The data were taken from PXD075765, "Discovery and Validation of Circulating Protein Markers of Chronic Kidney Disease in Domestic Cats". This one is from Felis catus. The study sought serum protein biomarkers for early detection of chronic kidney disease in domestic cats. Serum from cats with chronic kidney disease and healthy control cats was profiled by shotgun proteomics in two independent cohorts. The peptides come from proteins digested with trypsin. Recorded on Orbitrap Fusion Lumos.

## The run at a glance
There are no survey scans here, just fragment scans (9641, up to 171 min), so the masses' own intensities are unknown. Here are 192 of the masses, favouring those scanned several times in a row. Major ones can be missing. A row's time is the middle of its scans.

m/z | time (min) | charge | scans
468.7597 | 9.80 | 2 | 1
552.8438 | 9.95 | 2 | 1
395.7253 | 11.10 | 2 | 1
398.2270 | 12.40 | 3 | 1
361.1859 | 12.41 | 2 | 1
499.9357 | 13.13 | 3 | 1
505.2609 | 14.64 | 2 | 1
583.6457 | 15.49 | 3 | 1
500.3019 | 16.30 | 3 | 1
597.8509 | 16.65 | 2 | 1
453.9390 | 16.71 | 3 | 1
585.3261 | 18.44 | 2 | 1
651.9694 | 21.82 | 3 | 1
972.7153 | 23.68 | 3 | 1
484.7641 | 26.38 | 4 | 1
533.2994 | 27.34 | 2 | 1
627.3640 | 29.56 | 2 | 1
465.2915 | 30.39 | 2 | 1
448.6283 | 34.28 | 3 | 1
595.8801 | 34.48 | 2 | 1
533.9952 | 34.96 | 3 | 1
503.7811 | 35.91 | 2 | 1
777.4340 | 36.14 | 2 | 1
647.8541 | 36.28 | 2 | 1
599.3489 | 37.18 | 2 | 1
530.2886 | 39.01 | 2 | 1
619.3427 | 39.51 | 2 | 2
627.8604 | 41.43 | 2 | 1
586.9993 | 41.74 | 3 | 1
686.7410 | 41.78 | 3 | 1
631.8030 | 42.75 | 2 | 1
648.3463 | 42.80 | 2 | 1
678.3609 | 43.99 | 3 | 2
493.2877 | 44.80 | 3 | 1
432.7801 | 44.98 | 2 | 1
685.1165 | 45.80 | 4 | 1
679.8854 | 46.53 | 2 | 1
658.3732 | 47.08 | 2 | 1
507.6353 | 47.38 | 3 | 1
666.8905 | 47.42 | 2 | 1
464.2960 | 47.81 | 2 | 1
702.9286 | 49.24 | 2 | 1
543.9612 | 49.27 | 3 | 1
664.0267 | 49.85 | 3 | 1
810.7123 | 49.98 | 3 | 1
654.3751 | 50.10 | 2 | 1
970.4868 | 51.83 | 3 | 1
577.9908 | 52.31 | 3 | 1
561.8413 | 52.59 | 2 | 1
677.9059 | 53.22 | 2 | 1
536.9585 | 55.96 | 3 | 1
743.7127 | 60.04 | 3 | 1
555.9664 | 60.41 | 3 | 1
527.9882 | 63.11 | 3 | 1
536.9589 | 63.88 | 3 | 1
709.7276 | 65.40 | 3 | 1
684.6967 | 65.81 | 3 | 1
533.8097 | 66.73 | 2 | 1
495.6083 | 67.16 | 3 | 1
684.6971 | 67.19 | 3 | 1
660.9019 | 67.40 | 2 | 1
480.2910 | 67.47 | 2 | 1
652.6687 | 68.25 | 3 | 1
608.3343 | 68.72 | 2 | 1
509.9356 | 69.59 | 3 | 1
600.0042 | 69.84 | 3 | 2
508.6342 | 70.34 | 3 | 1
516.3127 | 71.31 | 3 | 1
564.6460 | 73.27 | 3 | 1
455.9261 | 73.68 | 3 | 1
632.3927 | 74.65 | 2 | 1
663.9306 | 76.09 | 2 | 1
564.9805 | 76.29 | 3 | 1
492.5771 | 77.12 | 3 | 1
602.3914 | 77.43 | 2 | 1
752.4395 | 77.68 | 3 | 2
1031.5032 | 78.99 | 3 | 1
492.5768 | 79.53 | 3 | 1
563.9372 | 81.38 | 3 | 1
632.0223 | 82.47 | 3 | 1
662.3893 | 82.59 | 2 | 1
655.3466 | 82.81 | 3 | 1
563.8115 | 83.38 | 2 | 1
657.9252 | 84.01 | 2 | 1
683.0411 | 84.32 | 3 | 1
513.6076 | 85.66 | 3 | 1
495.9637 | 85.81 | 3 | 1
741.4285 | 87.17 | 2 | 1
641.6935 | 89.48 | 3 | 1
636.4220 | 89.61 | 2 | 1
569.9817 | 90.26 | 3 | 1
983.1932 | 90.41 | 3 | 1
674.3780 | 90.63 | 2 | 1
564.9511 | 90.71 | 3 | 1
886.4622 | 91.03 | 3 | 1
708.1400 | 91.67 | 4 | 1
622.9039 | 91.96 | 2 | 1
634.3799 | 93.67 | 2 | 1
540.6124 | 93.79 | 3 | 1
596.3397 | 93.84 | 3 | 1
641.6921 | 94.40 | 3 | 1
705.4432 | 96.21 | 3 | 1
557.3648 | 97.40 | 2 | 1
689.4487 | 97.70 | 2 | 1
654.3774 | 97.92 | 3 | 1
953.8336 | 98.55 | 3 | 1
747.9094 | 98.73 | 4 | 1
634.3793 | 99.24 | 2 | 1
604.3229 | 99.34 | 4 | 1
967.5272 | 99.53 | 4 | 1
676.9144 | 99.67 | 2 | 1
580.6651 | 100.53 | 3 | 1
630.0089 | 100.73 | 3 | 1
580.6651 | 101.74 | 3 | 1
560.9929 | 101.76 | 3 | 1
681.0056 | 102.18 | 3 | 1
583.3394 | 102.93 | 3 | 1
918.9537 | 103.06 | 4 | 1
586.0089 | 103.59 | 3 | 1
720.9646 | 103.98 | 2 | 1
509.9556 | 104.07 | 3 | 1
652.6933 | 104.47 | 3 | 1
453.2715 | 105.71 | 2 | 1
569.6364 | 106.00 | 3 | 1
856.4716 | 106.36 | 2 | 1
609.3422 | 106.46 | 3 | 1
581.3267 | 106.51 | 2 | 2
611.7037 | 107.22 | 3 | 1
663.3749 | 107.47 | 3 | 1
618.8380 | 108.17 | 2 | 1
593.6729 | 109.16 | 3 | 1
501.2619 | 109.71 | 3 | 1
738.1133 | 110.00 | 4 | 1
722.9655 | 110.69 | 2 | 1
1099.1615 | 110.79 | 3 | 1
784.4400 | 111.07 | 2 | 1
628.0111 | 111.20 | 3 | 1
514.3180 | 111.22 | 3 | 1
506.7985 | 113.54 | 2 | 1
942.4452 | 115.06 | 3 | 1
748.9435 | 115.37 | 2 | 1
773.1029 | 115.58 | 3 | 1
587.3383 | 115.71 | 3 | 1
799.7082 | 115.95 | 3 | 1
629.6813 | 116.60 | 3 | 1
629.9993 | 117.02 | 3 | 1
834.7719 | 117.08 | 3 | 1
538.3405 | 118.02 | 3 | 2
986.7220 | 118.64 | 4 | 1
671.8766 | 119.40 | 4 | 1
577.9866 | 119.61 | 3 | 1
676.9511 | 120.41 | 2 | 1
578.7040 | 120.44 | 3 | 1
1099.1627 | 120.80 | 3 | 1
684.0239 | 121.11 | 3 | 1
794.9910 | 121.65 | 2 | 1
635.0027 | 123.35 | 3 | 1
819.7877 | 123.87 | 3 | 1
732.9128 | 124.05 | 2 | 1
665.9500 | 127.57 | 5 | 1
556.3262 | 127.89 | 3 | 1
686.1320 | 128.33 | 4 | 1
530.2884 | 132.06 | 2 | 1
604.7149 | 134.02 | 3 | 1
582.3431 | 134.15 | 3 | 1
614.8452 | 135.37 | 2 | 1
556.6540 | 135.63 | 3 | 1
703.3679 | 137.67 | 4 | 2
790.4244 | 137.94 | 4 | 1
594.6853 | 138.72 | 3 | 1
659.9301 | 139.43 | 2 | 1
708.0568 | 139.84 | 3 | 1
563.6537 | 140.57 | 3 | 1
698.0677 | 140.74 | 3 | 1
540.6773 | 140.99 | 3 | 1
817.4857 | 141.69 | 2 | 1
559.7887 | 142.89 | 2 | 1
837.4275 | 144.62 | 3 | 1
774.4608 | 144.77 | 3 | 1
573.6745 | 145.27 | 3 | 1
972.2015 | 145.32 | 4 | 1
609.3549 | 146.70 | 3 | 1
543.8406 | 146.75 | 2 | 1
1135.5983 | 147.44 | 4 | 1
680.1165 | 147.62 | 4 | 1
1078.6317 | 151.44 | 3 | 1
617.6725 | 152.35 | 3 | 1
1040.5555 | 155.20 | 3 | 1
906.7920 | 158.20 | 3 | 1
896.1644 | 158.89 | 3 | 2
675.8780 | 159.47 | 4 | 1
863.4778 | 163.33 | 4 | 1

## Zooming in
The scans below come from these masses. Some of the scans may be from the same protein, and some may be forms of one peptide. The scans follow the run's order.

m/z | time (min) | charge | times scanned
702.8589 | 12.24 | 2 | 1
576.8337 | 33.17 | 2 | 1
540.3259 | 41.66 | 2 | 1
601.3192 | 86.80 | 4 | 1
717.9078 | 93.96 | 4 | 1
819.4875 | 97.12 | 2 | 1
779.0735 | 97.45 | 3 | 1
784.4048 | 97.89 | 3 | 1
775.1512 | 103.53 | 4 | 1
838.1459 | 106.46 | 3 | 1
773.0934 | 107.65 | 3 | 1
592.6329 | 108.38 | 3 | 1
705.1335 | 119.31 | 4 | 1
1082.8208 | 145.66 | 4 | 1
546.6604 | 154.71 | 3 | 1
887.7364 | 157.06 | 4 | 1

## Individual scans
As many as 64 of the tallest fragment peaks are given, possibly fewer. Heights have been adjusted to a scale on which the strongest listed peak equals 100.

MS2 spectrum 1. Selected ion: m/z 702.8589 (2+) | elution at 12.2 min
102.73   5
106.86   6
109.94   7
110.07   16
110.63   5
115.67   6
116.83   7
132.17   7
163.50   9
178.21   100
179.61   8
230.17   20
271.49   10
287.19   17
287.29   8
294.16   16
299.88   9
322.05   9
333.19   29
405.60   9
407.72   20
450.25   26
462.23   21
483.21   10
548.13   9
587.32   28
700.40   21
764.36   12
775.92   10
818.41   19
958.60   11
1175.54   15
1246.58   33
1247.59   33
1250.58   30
Annotated peaks:
333.19: y3
462.23: y4
818.41: y7
287.19: b1
450.25: b2
587.32: b3
700.40: b4
407.72: b5 2+
110.07: Imm-H
230.17: cleaved tag
Interpretation: [TMT6plex]-GYHLNEEGTR [99%]

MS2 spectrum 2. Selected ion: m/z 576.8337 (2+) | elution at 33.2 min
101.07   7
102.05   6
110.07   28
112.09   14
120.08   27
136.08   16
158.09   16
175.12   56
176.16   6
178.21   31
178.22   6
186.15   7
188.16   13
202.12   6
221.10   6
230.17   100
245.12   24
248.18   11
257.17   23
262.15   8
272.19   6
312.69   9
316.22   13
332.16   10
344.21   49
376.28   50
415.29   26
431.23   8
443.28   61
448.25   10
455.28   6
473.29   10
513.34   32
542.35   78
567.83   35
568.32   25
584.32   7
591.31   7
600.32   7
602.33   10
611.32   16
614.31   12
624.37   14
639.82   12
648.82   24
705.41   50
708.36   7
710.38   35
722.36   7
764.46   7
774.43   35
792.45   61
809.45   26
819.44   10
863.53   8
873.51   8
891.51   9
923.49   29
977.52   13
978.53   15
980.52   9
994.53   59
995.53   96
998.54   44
Annotated peaks:
175.12: y1
262.15: y2
448.25: y4
611.32: y5
710.38: y6
809.45: y7
344.21: b1
443.28: b2
542.35: b3
705.41: b4
792.45: b5
891.51: b6
158.09: y1-NH3
245.12: y2-NH3
431.23: y4-NH3
774.43: b5-H2O
873.51: b6-H2O
316.22: a1
415.29: a2
764.46: a5
863.53: a6
567.83: p-H2O 2+
568.32: p-NH3 2+
112.09: Imm-R-NH3
136.08: Imm-Y
230.17: cleaved tag
Interpretation: [TMT6plex]-NVVYSVSR [99%]

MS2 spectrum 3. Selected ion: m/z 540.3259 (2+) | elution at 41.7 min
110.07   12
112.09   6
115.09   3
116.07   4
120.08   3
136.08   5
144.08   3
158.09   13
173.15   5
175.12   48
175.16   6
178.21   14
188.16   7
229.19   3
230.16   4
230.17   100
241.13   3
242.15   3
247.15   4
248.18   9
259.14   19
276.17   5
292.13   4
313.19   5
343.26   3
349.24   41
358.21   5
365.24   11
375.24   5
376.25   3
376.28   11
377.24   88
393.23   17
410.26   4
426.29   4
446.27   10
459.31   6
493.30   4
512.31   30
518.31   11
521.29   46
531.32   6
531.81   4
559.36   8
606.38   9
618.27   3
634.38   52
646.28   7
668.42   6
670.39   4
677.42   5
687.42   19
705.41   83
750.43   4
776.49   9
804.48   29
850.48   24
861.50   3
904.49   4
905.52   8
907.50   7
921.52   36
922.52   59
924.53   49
Annotated peaks:
175.12: y1
276.17: y2
375.24: y3
446.27: y4
559.36: y5
687.42: y6
393.23: b1
521.29: b2
634.38: b3
705.41: b4
804.48: b5
158.09: y1-NH3
259.14: y2-NH3
358.21: y3-NH3
670.39: y6-NH3
365.24: a1
493.30: a2
606.38: a3
677.42: a4
776.49: a5
531.32: p-H2O 2+
531.81: p-NH3 2+
313.19: internal QLA
112.09: Imm-R-NH3
136.08: Imm-Y
230.17: cleaved tag
Interpretation: [TMT6plex]-YQLAVTR [99%]

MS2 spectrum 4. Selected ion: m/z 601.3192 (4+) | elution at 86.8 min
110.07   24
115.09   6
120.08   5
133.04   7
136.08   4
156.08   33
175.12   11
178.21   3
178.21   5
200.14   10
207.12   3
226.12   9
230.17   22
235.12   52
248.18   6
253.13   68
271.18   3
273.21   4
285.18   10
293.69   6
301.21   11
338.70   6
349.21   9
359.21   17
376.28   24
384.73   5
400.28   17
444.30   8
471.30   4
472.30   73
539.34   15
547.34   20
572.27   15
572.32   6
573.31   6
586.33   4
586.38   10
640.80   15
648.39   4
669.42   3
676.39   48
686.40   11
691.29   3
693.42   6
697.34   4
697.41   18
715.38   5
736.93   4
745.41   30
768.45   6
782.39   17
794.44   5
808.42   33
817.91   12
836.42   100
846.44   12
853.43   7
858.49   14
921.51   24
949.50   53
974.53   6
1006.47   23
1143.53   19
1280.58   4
Annotated peaks:
376.28: y1
539.34: y2
686.40: y3
846.44: y4
1006.47: y5
1143.53: y6
572.27: y6 2+
1280.58: y7
640.80: y7 2+
697.34: y8 2+
782.39: y10 2+
817.91: y11 2+
853.43: y12 2+
359.21: b1
472.30: b2
697.41: b4
768.45: b5
444.30: a2
669.42: a4
110.07: Imm-H
120.08: Imm-F
133.04: Imm-C(cam)
136.08: Imm-Y
230.17: cleaved tag
Interpretation: [TMT6plex]-ELPQAAGLLHHC[Carbamidomethyl]C[Carbamidomethyl]FYK[TMT6plex] [99%]

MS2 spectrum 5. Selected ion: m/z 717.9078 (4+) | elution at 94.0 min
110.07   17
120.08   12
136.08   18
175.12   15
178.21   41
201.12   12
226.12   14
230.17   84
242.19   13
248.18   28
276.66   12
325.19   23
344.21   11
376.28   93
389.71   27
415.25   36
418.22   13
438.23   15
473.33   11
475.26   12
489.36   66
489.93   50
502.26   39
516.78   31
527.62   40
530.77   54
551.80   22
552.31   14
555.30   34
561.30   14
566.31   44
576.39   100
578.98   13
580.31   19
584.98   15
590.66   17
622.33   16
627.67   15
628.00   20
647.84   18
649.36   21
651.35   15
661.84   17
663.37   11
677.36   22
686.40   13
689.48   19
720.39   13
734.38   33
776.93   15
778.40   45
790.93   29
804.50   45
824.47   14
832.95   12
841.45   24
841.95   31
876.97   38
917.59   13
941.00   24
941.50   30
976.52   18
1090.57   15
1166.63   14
Annotated peaks:
376.28: y1
489.36: y2
576.39: y3
689.48: y4
804.50: y5
917.59: y6
344.21: b1
415.25: b2
552.31: b3
276.66: b3 2+
677.36: b8 2+
734.38: b9 2+
489.93: b9 3+
790.93: b10 2+
527.62: b10 3+
841.45: b11 2+
561.30: b11 3+
876.97: b12 2+
584.98: b12 3+
941.00: b13 2+
627.67: b13 3+
976.52: b14 2+
651.35: b14 3+
1090.57: b16 2+
201.12: internal LS
110.07: Imm-H
230.17: cleaved tag
628.00: b13 3+ isotope
841.95: b11 2+ isotope
941.50: b13 2+ isotope
Interpretation: [TMT6plex]-NAHGEEK[TMT6plex]ENLTAQALDLSLK[TMT6plex] [99%]

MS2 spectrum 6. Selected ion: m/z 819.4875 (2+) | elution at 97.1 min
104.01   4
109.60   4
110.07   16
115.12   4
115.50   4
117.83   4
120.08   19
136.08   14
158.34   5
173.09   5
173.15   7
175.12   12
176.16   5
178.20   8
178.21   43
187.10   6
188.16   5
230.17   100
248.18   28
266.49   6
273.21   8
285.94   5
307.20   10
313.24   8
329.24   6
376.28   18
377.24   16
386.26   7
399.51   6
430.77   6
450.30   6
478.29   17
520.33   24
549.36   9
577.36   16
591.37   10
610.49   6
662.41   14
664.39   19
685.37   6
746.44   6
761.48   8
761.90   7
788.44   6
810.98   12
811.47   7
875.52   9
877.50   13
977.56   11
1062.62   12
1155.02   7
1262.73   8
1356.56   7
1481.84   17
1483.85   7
Annotated peaks:
376.28: y1
520.33: y3
591.37: y4
662.41: y5
761.48: y6
875.52: y7
377.24: b1
478.29: b2
577.36: b3
664.39: b4
877.50: b6
549.36: a3
810.98: p-NH3 2+
120.08: Imm-F
230.17: cleaved tag
Interpretation: [TMT6plex]-FTVSVNVAAGSK[TMT6plex] [99%]

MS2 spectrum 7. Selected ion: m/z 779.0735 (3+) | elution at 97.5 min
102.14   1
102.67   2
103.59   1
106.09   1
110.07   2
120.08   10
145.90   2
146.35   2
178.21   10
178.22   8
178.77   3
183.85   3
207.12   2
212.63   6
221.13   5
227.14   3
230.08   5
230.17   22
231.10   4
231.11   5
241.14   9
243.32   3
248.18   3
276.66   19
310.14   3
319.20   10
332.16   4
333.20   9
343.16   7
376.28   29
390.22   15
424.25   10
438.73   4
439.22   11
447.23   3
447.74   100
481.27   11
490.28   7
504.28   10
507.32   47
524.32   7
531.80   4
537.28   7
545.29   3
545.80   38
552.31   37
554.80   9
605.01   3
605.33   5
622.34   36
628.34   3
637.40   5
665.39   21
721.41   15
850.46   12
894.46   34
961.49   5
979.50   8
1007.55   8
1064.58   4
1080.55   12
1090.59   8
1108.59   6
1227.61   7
Annotated peaks:
376.28: y1
507.32: y2
622.34: y3
721.41: y4
850.46: y5
979.50: y6
1080.55: y7
1227.61: y8
424.25: b2
212.63: b2 2+
481.27: b3
241.14: b3 2+
552.31: b4
276.66: b4 2+
665.39: b5
333.20: b5 2+
390.22: b6 2+
894.46: b7
447.74: b7 2+
1007.55: b8
504.28: b8 2+
1108.59: b9
554.80: b9 2+
628.34: b10 2+
961.49: y6-H2O
438.73: b7-H2O 2+
439.22: b7-NH3 2+
1090.59: b9-H2O
545.80: b9-H2O 2+
524.32: a4
637.40: a5
230.08: internal ND
231.10: internal TE
343.16: internal IND
110.07: Imm-H
120.08: Imm-F
230.17: cleaved tag
Interpretation: [TMT6plex]-GHGAINDLTFTEEVDMK[TMT6plex] [99%]

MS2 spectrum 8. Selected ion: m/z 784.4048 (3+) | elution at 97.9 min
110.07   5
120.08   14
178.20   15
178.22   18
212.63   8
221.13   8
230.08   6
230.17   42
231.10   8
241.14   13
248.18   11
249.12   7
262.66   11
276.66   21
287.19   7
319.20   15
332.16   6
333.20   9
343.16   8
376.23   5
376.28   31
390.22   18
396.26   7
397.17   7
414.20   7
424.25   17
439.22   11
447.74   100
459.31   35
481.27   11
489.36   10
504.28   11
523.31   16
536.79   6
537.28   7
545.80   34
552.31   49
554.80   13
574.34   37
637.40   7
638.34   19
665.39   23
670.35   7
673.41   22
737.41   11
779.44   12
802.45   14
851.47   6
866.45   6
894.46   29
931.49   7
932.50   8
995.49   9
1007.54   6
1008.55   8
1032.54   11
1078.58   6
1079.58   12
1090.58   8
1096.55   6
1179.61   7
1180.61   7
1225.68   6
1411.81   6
Against scan 7, the neutral mass is about 15.99 Da heavier. Shared peaks include scan 7's b5 2+, b6 2+, b7, b7 2+, b8, b8 2+, b9 2+ and y1. Shifted by that mass: scan 7's y2 to 523.31, y3 to 638.34, y4 to 737.41, y5 to 866.45, y6 to 995.49.
Annotated peaks:
376.28: y1
523.31: y2
638.34: y3
737.41: y4
866.45: y5
995.49: y6
1096.55: y7
287.19: b1
424.25: b2
212.63: b2 2+
481.27: b3
241.14: b3 2+
552.31: b4
276.66: b4 2+
665.39: b5
333.20: b5 2+
779.44: b6
390.22: b6 2+
894.46: b7
447.74: b7 2+
1007.54: b8
504.28: b8 2+
554.80: b9 2+
459.31: y2-CH4SO
574.34: y3-CH4SO
673.41: y4-CH4SO
802.45: y5-CH4SO
931.49: y6-CH4SO
1032.54: y7-CH4SO
1179.61: y8-CH4SO
439.22: b7-NH3 2+
1090.58: b9-H2O
545.80: b9-H2O 2+
396.26: a2
637.40: a5
221.13: internal TF-CO
230.08: internal ND
231.10: internal TE
249.12: internal TF
343.16: internal IND
414.20: internal AIND
110.07: Imm-H
120.08: Imm-F
230.17: cleaved tag
932.50: y6-CH4SO isotope
1008.55: b8 isotope
1180.61: y8-CH4SO isotope
Interpretation: [TMT6plex]-GHGAINDLTFTEEVDM[Oxidation]K[TMT6plex] [99%]

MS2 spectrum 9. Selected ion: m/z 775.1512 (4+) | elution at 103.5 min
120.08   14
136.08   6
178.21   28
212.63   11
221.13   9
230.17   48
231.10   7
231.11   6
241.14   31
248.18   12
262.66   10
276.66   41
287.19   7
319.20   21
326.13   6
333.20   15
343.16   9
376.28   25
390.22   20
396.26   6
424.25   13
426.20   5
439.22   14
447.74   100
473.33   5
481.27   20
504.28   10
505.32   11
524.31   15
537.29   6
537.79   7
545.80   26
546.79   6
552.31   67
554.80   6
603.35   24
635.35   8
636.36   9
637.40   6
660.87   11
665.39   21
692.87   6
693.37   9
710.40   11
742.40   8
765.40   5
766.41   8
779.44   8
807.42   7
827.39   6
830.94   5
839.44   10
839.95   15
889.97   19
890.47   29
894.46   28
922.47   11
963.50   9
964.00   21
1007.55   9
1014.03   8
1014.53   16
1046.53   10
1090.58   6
Relative to scan 8, this peptide measures about 746.38 Da heavier. Recurring here: that scan's b6, b6 2+, b7, b7 2+, b8, b8 2+, b9 2+ and y1.
Annotated peaks:
376.28: y1
505.32: y2
636.36: y3
765.40: y4
635.35: y6 2+
692.87: y7 2+
742.40: y8 2+
287.19: b1
424.25: b2
212.63: b2 2+
481.27: b3
241.14: b3 2+
552.31: b4
276.66: b4 2+
665.39: b5
333.20: b5 2+
779.44: b6
390.22: b6 2+
894.46: b7
447.74: b7 2+
1007.55: b8
504.28: b8 2+
554.80: b9 2+
603.35: y6-CH4SO 2+
660.87: y7-CH4SO 2+
710.40: y8-CH4SO 2+
439.22: b7-NH3 2+
1090.58: b9-H2O
545.80: b9-H2O 2+
396.26: a2
524.31: a4
637.40: a5
231.10: internal TE
343.16: internal IND
120.08: Imm-F
230.17: cleaved tag
693.37: y7 2+ isotope
Interpretation: [TMT6plex]-GHGAINDLTFTEEVDM[Oxidation]K[TMT6plex]EMEK[TMT6plex] [98%]

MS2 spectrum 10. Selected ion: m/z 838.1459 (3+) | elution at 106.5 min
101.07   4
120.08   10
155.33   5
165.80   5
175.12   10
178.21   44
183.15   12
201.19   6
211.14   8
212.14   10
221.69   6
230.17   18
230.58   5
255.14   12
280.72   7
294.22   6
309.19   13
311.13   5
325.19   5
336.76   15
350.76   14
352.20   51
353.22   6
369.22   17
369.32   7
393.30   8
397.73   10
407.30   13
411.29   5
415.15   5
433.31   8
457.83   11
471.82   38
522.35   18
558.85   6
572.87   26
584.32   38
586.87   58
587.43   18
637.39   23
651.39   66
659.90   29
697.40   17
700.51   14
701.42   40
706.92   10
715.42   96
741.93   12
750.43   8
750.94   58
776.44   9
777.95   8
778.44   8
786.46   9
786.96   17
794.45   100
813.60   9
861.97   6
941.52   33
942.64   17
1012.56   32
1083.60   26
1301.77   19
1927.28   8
Annotated peaks:
175.12: y1
369.22: y3
584.32: y6
697.40: y7
794.45: y8
397.73: y8 2+
941.52: y9
1012.56: y10
1083.60: y11
587.43: b1
294.22: b1 2+
700.51: b2
350.76: b2 2+
813.60: b3
407.30: b3 2+
942.64: b4
471.82: b4 2+
522.35: b5 2+
586.87: b6 2+
1301.77: b7
651.39: b7 2+
715.42: b8 2+
750.94: b9 2+
786.46: b10 2+
255.14: y2-NH3
352.20: y3-NH3
776.44: y8-H2O
741.93: b9-H2O 2+
777.95: b10-NH3 2+
183.15: internal PL-CO
211.14: internal PL
325.19: internal PLGG
101.07: Imm-Q
120.08: Imm-F
230.17: cleaved tag
786.96: b10 2+ isotope
Interpretation: [TMT6plex]-K[TMT6plex]LLETEEQAAFPLGGTPPR [99%]

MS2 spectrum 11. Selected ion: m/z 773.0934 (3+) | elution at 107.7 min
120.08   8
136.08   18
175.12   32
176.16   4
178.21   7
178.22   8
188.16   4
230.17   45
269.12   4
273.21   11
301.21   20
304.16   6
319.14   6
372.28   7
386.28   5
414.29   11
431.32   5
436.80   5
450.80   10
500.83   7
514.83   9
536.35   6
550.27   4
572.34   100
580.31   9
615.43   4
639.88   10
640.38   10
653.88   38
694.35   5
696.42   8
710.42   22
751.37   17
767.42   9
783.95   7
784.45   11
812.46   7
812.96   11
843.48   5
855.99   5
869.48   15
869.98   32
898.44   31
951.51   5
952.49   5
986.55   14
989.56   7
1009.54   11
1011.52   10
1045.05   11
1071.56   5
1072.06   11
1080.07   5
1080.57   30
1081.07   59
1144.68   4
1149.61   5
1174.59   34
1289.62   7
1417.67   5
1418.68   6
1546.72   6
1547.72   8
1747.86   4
Annotated peaks:
175.12: y1
304.16: y2
580.31: y4
694.35: y5
751.37: y6
898.44: y7
1011.52: y8
1174.59: y9
1289.62: y10
1417.67: y11
1546.72: y12
952.49: y13 2+
301.21: b1
414.29: b2
386.28: b3 2+
450.80: b4 2+
514.83: b5 2+
572.34: b6 2+
653.88: b7 2+
710.42: b8 2+
783.95: b9 2+
812.46: b10 2+
869.48: b11 2+
273.21: a1
319.14: internal FGN
120.08: Imm-F
136.08: Imm-Y
230.17: cleaved tag
784.45: b9 2+ isotope
812.96: b10 2+ isotope
869.98: b11 2+ isotope
1418.68: y11 isotope
1547.72: y12 isotope
Interpretation: [TMT6plex]-ALK[TMT6plex]EQDYIFGNYIER [99%]

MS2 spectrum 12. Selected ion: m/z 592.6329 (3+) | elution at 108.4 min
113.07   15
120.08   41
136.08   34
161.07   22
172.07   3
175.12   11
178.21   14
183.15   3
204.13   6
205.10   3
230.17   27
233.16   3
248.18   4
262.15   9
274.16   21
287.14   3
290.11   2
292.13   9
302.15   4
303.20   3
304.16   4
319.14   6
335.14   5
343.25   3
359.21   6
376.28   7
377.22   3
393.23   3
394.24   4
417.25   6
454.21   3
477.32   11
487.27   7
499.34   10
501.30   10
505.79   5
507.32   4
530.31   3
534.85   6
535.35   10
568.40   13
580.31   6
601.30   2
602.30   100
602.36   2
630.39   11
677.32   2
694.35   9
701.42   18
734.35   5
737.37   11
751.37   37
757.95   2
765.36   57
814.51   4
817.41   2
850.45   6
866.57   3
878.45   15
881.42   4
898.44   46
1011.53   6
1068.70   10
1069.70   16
Relative to scan 11, the neutral mass is about 541.38 Da lighter. The peaks in common include that scan's y1, y2, y4, y5, y6, y7 and y8.
Annotated peaks:
175.12: y1
304.16: y2
417.25: y3
580.31: y4
694.35: y5
751.37: y6
898.44: y7
1011.53: y8
359.21: b1
487.27: b2
602.30: b3
765.36: b4
878.45: b5
287.14: y2-NH3
677.32: y5-NH3
734.35: y6-NH3
881.42: y7-NH3
737.37: a4
850.45: a5
172.07: internal GN
205.10: internal FG
319.14: internal FGN
335.14: internal GNY
120.08: Imm-F
136.08: Imm-Y
230.17: cleaved tag
Interpretation: [TMT6plex]-EQDYIFGNYIER [99%]

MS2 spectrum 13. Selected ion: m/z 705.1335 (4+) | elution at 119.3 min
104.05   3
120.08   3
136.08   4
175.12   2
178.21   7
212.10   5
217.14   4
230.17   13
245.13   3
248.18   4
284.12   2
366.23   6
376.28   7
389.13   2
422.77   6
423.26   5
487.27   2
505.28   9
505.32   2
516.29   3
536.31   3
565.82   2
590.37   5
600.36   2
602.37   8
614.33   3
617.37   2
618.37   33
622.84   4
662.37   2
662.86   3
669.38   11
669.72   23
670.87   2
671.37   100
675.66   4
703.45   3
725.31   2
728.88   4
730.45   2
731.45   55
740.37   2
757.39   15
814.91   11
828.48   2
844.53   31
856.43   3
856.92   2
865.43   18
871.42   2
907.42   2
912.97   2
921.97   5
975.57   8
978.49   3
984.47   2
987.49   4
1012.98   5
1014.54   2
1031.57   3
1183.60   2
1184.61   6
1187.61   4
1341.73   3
Annotated peaks:
376.28: y1
505.32: y2
602.37: y3
423.26: y5 2+
1031.57: y7
516.29: y7 2+
565.82: y8 2+
622.84: y9 2+
1341.73: y10
671.37: y10 2+
728.88: y11 2+
757.39: y12 2+
814.91: y13 2+
865.43: y14 2+
921.97: y15 2+
987.49: y16 2+
505.28: b3
618.37: b4
731.45: b5
844.53: b6
975.57: b7
828.48: y5-NH3
1014.54: y7-NH3
614.33: y9-NH3 2+
662.37: y10-H2O 2+
662.86: y10-NH3 2+
856.43: y14-H2O 2+
856.92: y14-NH3 2+
912.97: y15-H2O 2+
978.49: y16-H2O 2+
487.27: b3-H2O
600.36: b4-H2O
590.37: a4
703.45: a5
212.10: internal PN
217.14: internal IM-CO
245.13: internal IM
389.13: internal TDGD
104.05: Imm-M
230.17: cleaved tag
Interpretation: [TMT6plex]-STSIIIMLTDGDPNVGESRPEK[TMT6plex] [99%]

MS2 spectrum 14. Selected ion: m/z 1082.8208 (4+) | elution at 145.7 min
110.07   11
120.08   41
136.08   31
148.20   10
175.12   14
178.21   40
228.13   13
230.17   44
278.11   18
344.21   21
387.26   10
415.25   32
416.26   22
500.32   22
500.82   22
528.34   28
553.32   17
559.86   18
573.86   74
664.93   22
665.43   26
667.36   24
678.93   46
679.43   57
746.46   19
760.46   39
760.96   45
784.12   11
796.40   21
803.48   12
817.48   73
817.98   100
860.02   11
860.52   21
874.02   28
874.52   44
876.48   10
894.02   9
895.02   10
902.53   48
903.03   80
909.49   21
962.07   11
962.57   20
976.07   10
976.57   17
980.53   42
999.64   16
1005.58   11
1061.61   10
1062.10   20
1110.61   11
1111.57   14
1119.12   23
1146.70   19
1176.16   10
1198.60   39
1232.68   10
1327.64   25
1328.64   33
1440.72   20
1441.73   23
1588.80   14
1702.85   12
Annotated peaks:
175.12: y1
416.26: y4
553.32: y5
667.36: y6
796.40: y7
909.49: y8
980.53: y9
1111.57: y10
1198.60: y11
1327.64: y12
1440.72: y13
344.21: b1
415.25: b2
528.34: b3
999.64: b6
500.32: b6 2+
1146.70: b7
573.86: b7 2+
678.93: b9 2+
760.46: b10 2+
817.48: b11 2+
874.02: b12 2+
902.53: b13 2+
976.07: b14 2+
1061.61: b16 2+
894.02: b13-NH3 2+
387.26: a2
228.13: internal NL
278.11: internal YN
110.07: Imm-H
120.08: Imm-F
136.08: Imm-Y
230.17: cleaved tag
500.82: b6 2+ isotope
679.43: b9 2+ isotope
760.96: b10 2+ isotope
817.98: b11 2+ isotope
874.52: b12 2+ isotope
903.03: b13 2+ isotope
976.57: b14 2+ isotope
1062.10: b16 2+ isotope
1328.64: y12 isotope
1441.73: y13 isotope
Interpretation: [TMT6plex]-NAIGGK[TMT6plex]FPLYNLGFGNNLNYNFLESMALENHGLAR isolated at M+1 [85%]; or [TMT6plex]-NAIGGK[TMT6plex]FPLYNLGFGN[Deamidated]NLNYNFLESMALENHGLAR [5%]

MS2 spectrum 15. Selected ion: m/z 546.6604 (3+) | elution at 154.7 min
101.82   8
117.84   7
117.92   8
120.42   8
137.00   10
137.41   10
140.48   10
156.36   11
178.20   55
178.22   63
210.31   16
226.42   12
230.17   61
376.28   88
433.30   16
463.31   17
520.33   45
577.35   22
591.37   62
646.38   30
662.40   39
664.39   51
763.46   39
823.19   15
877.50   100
Same neutral mass as scan 6, in a different charge state, but 58 min later. Recurring here: that scan's b3, b4, b6, y1, y3, y4 and y5.
Annotated peaks:
376.28: y1
463.31: y2
520.33: y3
591.37: y4
662.40: y5
577.35: b3
664.39: b4
763.46: b5
877.50: b6
646.38: b4-H2O
230.17: cleaved tag
Interpretation: [TMT6plex]-FTVSVNVAAGSK[TMT6plex] [99%]

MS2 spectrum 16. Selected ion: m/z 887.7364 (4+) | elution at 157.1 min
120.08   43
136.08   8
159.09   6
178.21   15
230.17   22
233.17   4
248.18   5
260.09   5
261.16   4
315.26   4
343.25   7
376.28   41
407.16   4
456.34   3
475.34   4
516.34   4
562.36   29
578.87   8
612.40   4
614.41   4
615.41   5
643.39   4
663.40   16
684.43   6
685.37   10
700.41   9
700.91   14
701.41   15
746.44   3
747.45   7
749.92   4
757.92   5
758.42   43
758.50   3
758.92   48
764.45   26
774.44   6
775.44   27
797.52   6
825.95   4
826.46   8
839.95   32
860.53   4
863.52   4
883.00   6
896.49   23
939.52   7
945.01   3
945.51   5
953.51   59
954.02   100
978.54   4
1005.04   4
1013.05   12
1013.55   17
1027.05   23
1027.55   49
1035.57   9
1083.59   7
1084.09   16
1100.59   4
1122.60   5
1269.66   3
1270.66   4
Annotated peaks:
376.28: y1
562.36: y2
663.40: y3
764.45: y4
863.52: y5
978.54: y6
1035.57: y7
1122.60: y8
1269.66: y9
343.25: b1
456.34: b2
700.41: b4
578.87: b6 2+
643.39: b7 2+
700.91: b8 2+
758.42: b9 2+
839.95: b10 2+
896.49: b11 2+
953.51: b12 2+
1027.05: b13 2+
1083.59: b14 2+
746.44: y4-H2O
945.01: b12-NH3 2+
315.26: a1
233.17: internal FI-CO
260.09: internal SGD
261.16: internal FI
407.16: internal FSGD
701.41: internal EDVK[TMT6plex]
120.08: Imm-F
136.08: Imm-Y
159.09: Imm-W
230.17: cleaved tag
758.92: b9 2+ isotope
945.51: b12-NH3 2+ isotope
954.02: b12 2+ isotope
1027.55: b13 2+ isotope
1084.09: b14 2+ isotope
1270.66: y9 isotope
Interpretation: [TMT6plex]-ILEDVK[TMT6plex]EDDYLNFILFSGDVTTWK[TMT6plex] [99%]

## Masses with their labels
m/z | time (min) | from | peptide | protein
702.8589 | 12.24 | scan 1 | [TMT6plex]-GYHLNEEGTR | FBLN1
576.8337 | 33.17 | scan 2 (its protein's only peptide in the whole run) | [TMT6plex]-NVVYSVSR | ART3 (rests on one peptide)
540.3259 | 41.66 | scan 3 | [TMT6plex]-YQLAVTR | AOC3
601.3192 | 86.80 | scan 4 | [TMT6plex]-ELPQAAGLLHHC[Carbamidomethyl]C[Carbamidomethyl]FYK[TMT6plex] | AOC3
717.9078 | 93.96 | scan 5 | [TMT6plex]-NAHGEEK[TMT6plex]ENLTAQALDLSLK[TMT6plex] | ITIH3
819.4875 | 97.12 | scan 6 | [TMT6plex]-FTVSVNVAAGSK[TMT6plex] | ITIH3
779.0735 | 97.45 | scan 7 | [TMT6plex]-GHGAINDLTFTEEVDMK[TMT6plex] | ITIH3
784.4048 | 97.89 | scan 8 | [TMT6plex]-GHGAINDLTFTEEVDM[Oxidation]K[TMT6plex] | ITIH3
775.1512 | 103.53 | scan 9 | [TMT6plex]-GHGAINDLTFTEEVDM[Oxidation]K[TMT6plex]EMEK[TMT6plex] | ITIH3
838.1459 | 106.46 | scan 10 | [TMT6plex]-K[TMT6plex]LLETEEQAAFPLGGTPPR | AOC3
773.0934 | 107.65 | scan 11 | [TMT6plex]-ALK[TMT6plex]EQDYIFGNYIER | ITIH3
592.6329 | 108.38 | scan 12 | [TMT6plex]-EQDYIFGNYIER | ITIH3
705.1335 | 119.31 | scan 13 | [TMT6plex]-STSIIIMLTDGDPNVGESRPEK[TMT6plex] | ITIH3
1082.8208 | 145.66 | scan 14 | [TMT6plex]-NAIGGK[TMT6plex]FPLYNLGFGNNLNYNFLESMALENHGLAR isolated at M+1 | ITIH3
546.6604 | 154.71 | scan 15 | [TMT6plex]-FTVSVNVAAGSK[TMT6plex] | ITIH3
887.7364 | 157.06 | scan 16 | [TMT6plex]-ILEDVK[TMT6plex]EDDYLNFILFSGDVTTWK[TMT6plex] | ITIH3

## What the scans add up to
- Scans 3, 4 and 10: 3 peptides of Amine oxidase (AOC3, A0ABI7X855). These scans cover residues 187-202, 567-585 and 630-636 of its 763 residues.
- Scans 5, 6, 7, 8, 9, 11, 12, 13, 14, 15 and 16: 9 peptides of Inter-alpha-trypsin inhibitor heavy chain H3 (ITIH3, A0ABI8ADJ3). These scans cover residues 131-142, 303-326, 379-400, 407-441, 514-549 and 565-584 of its 884 residues.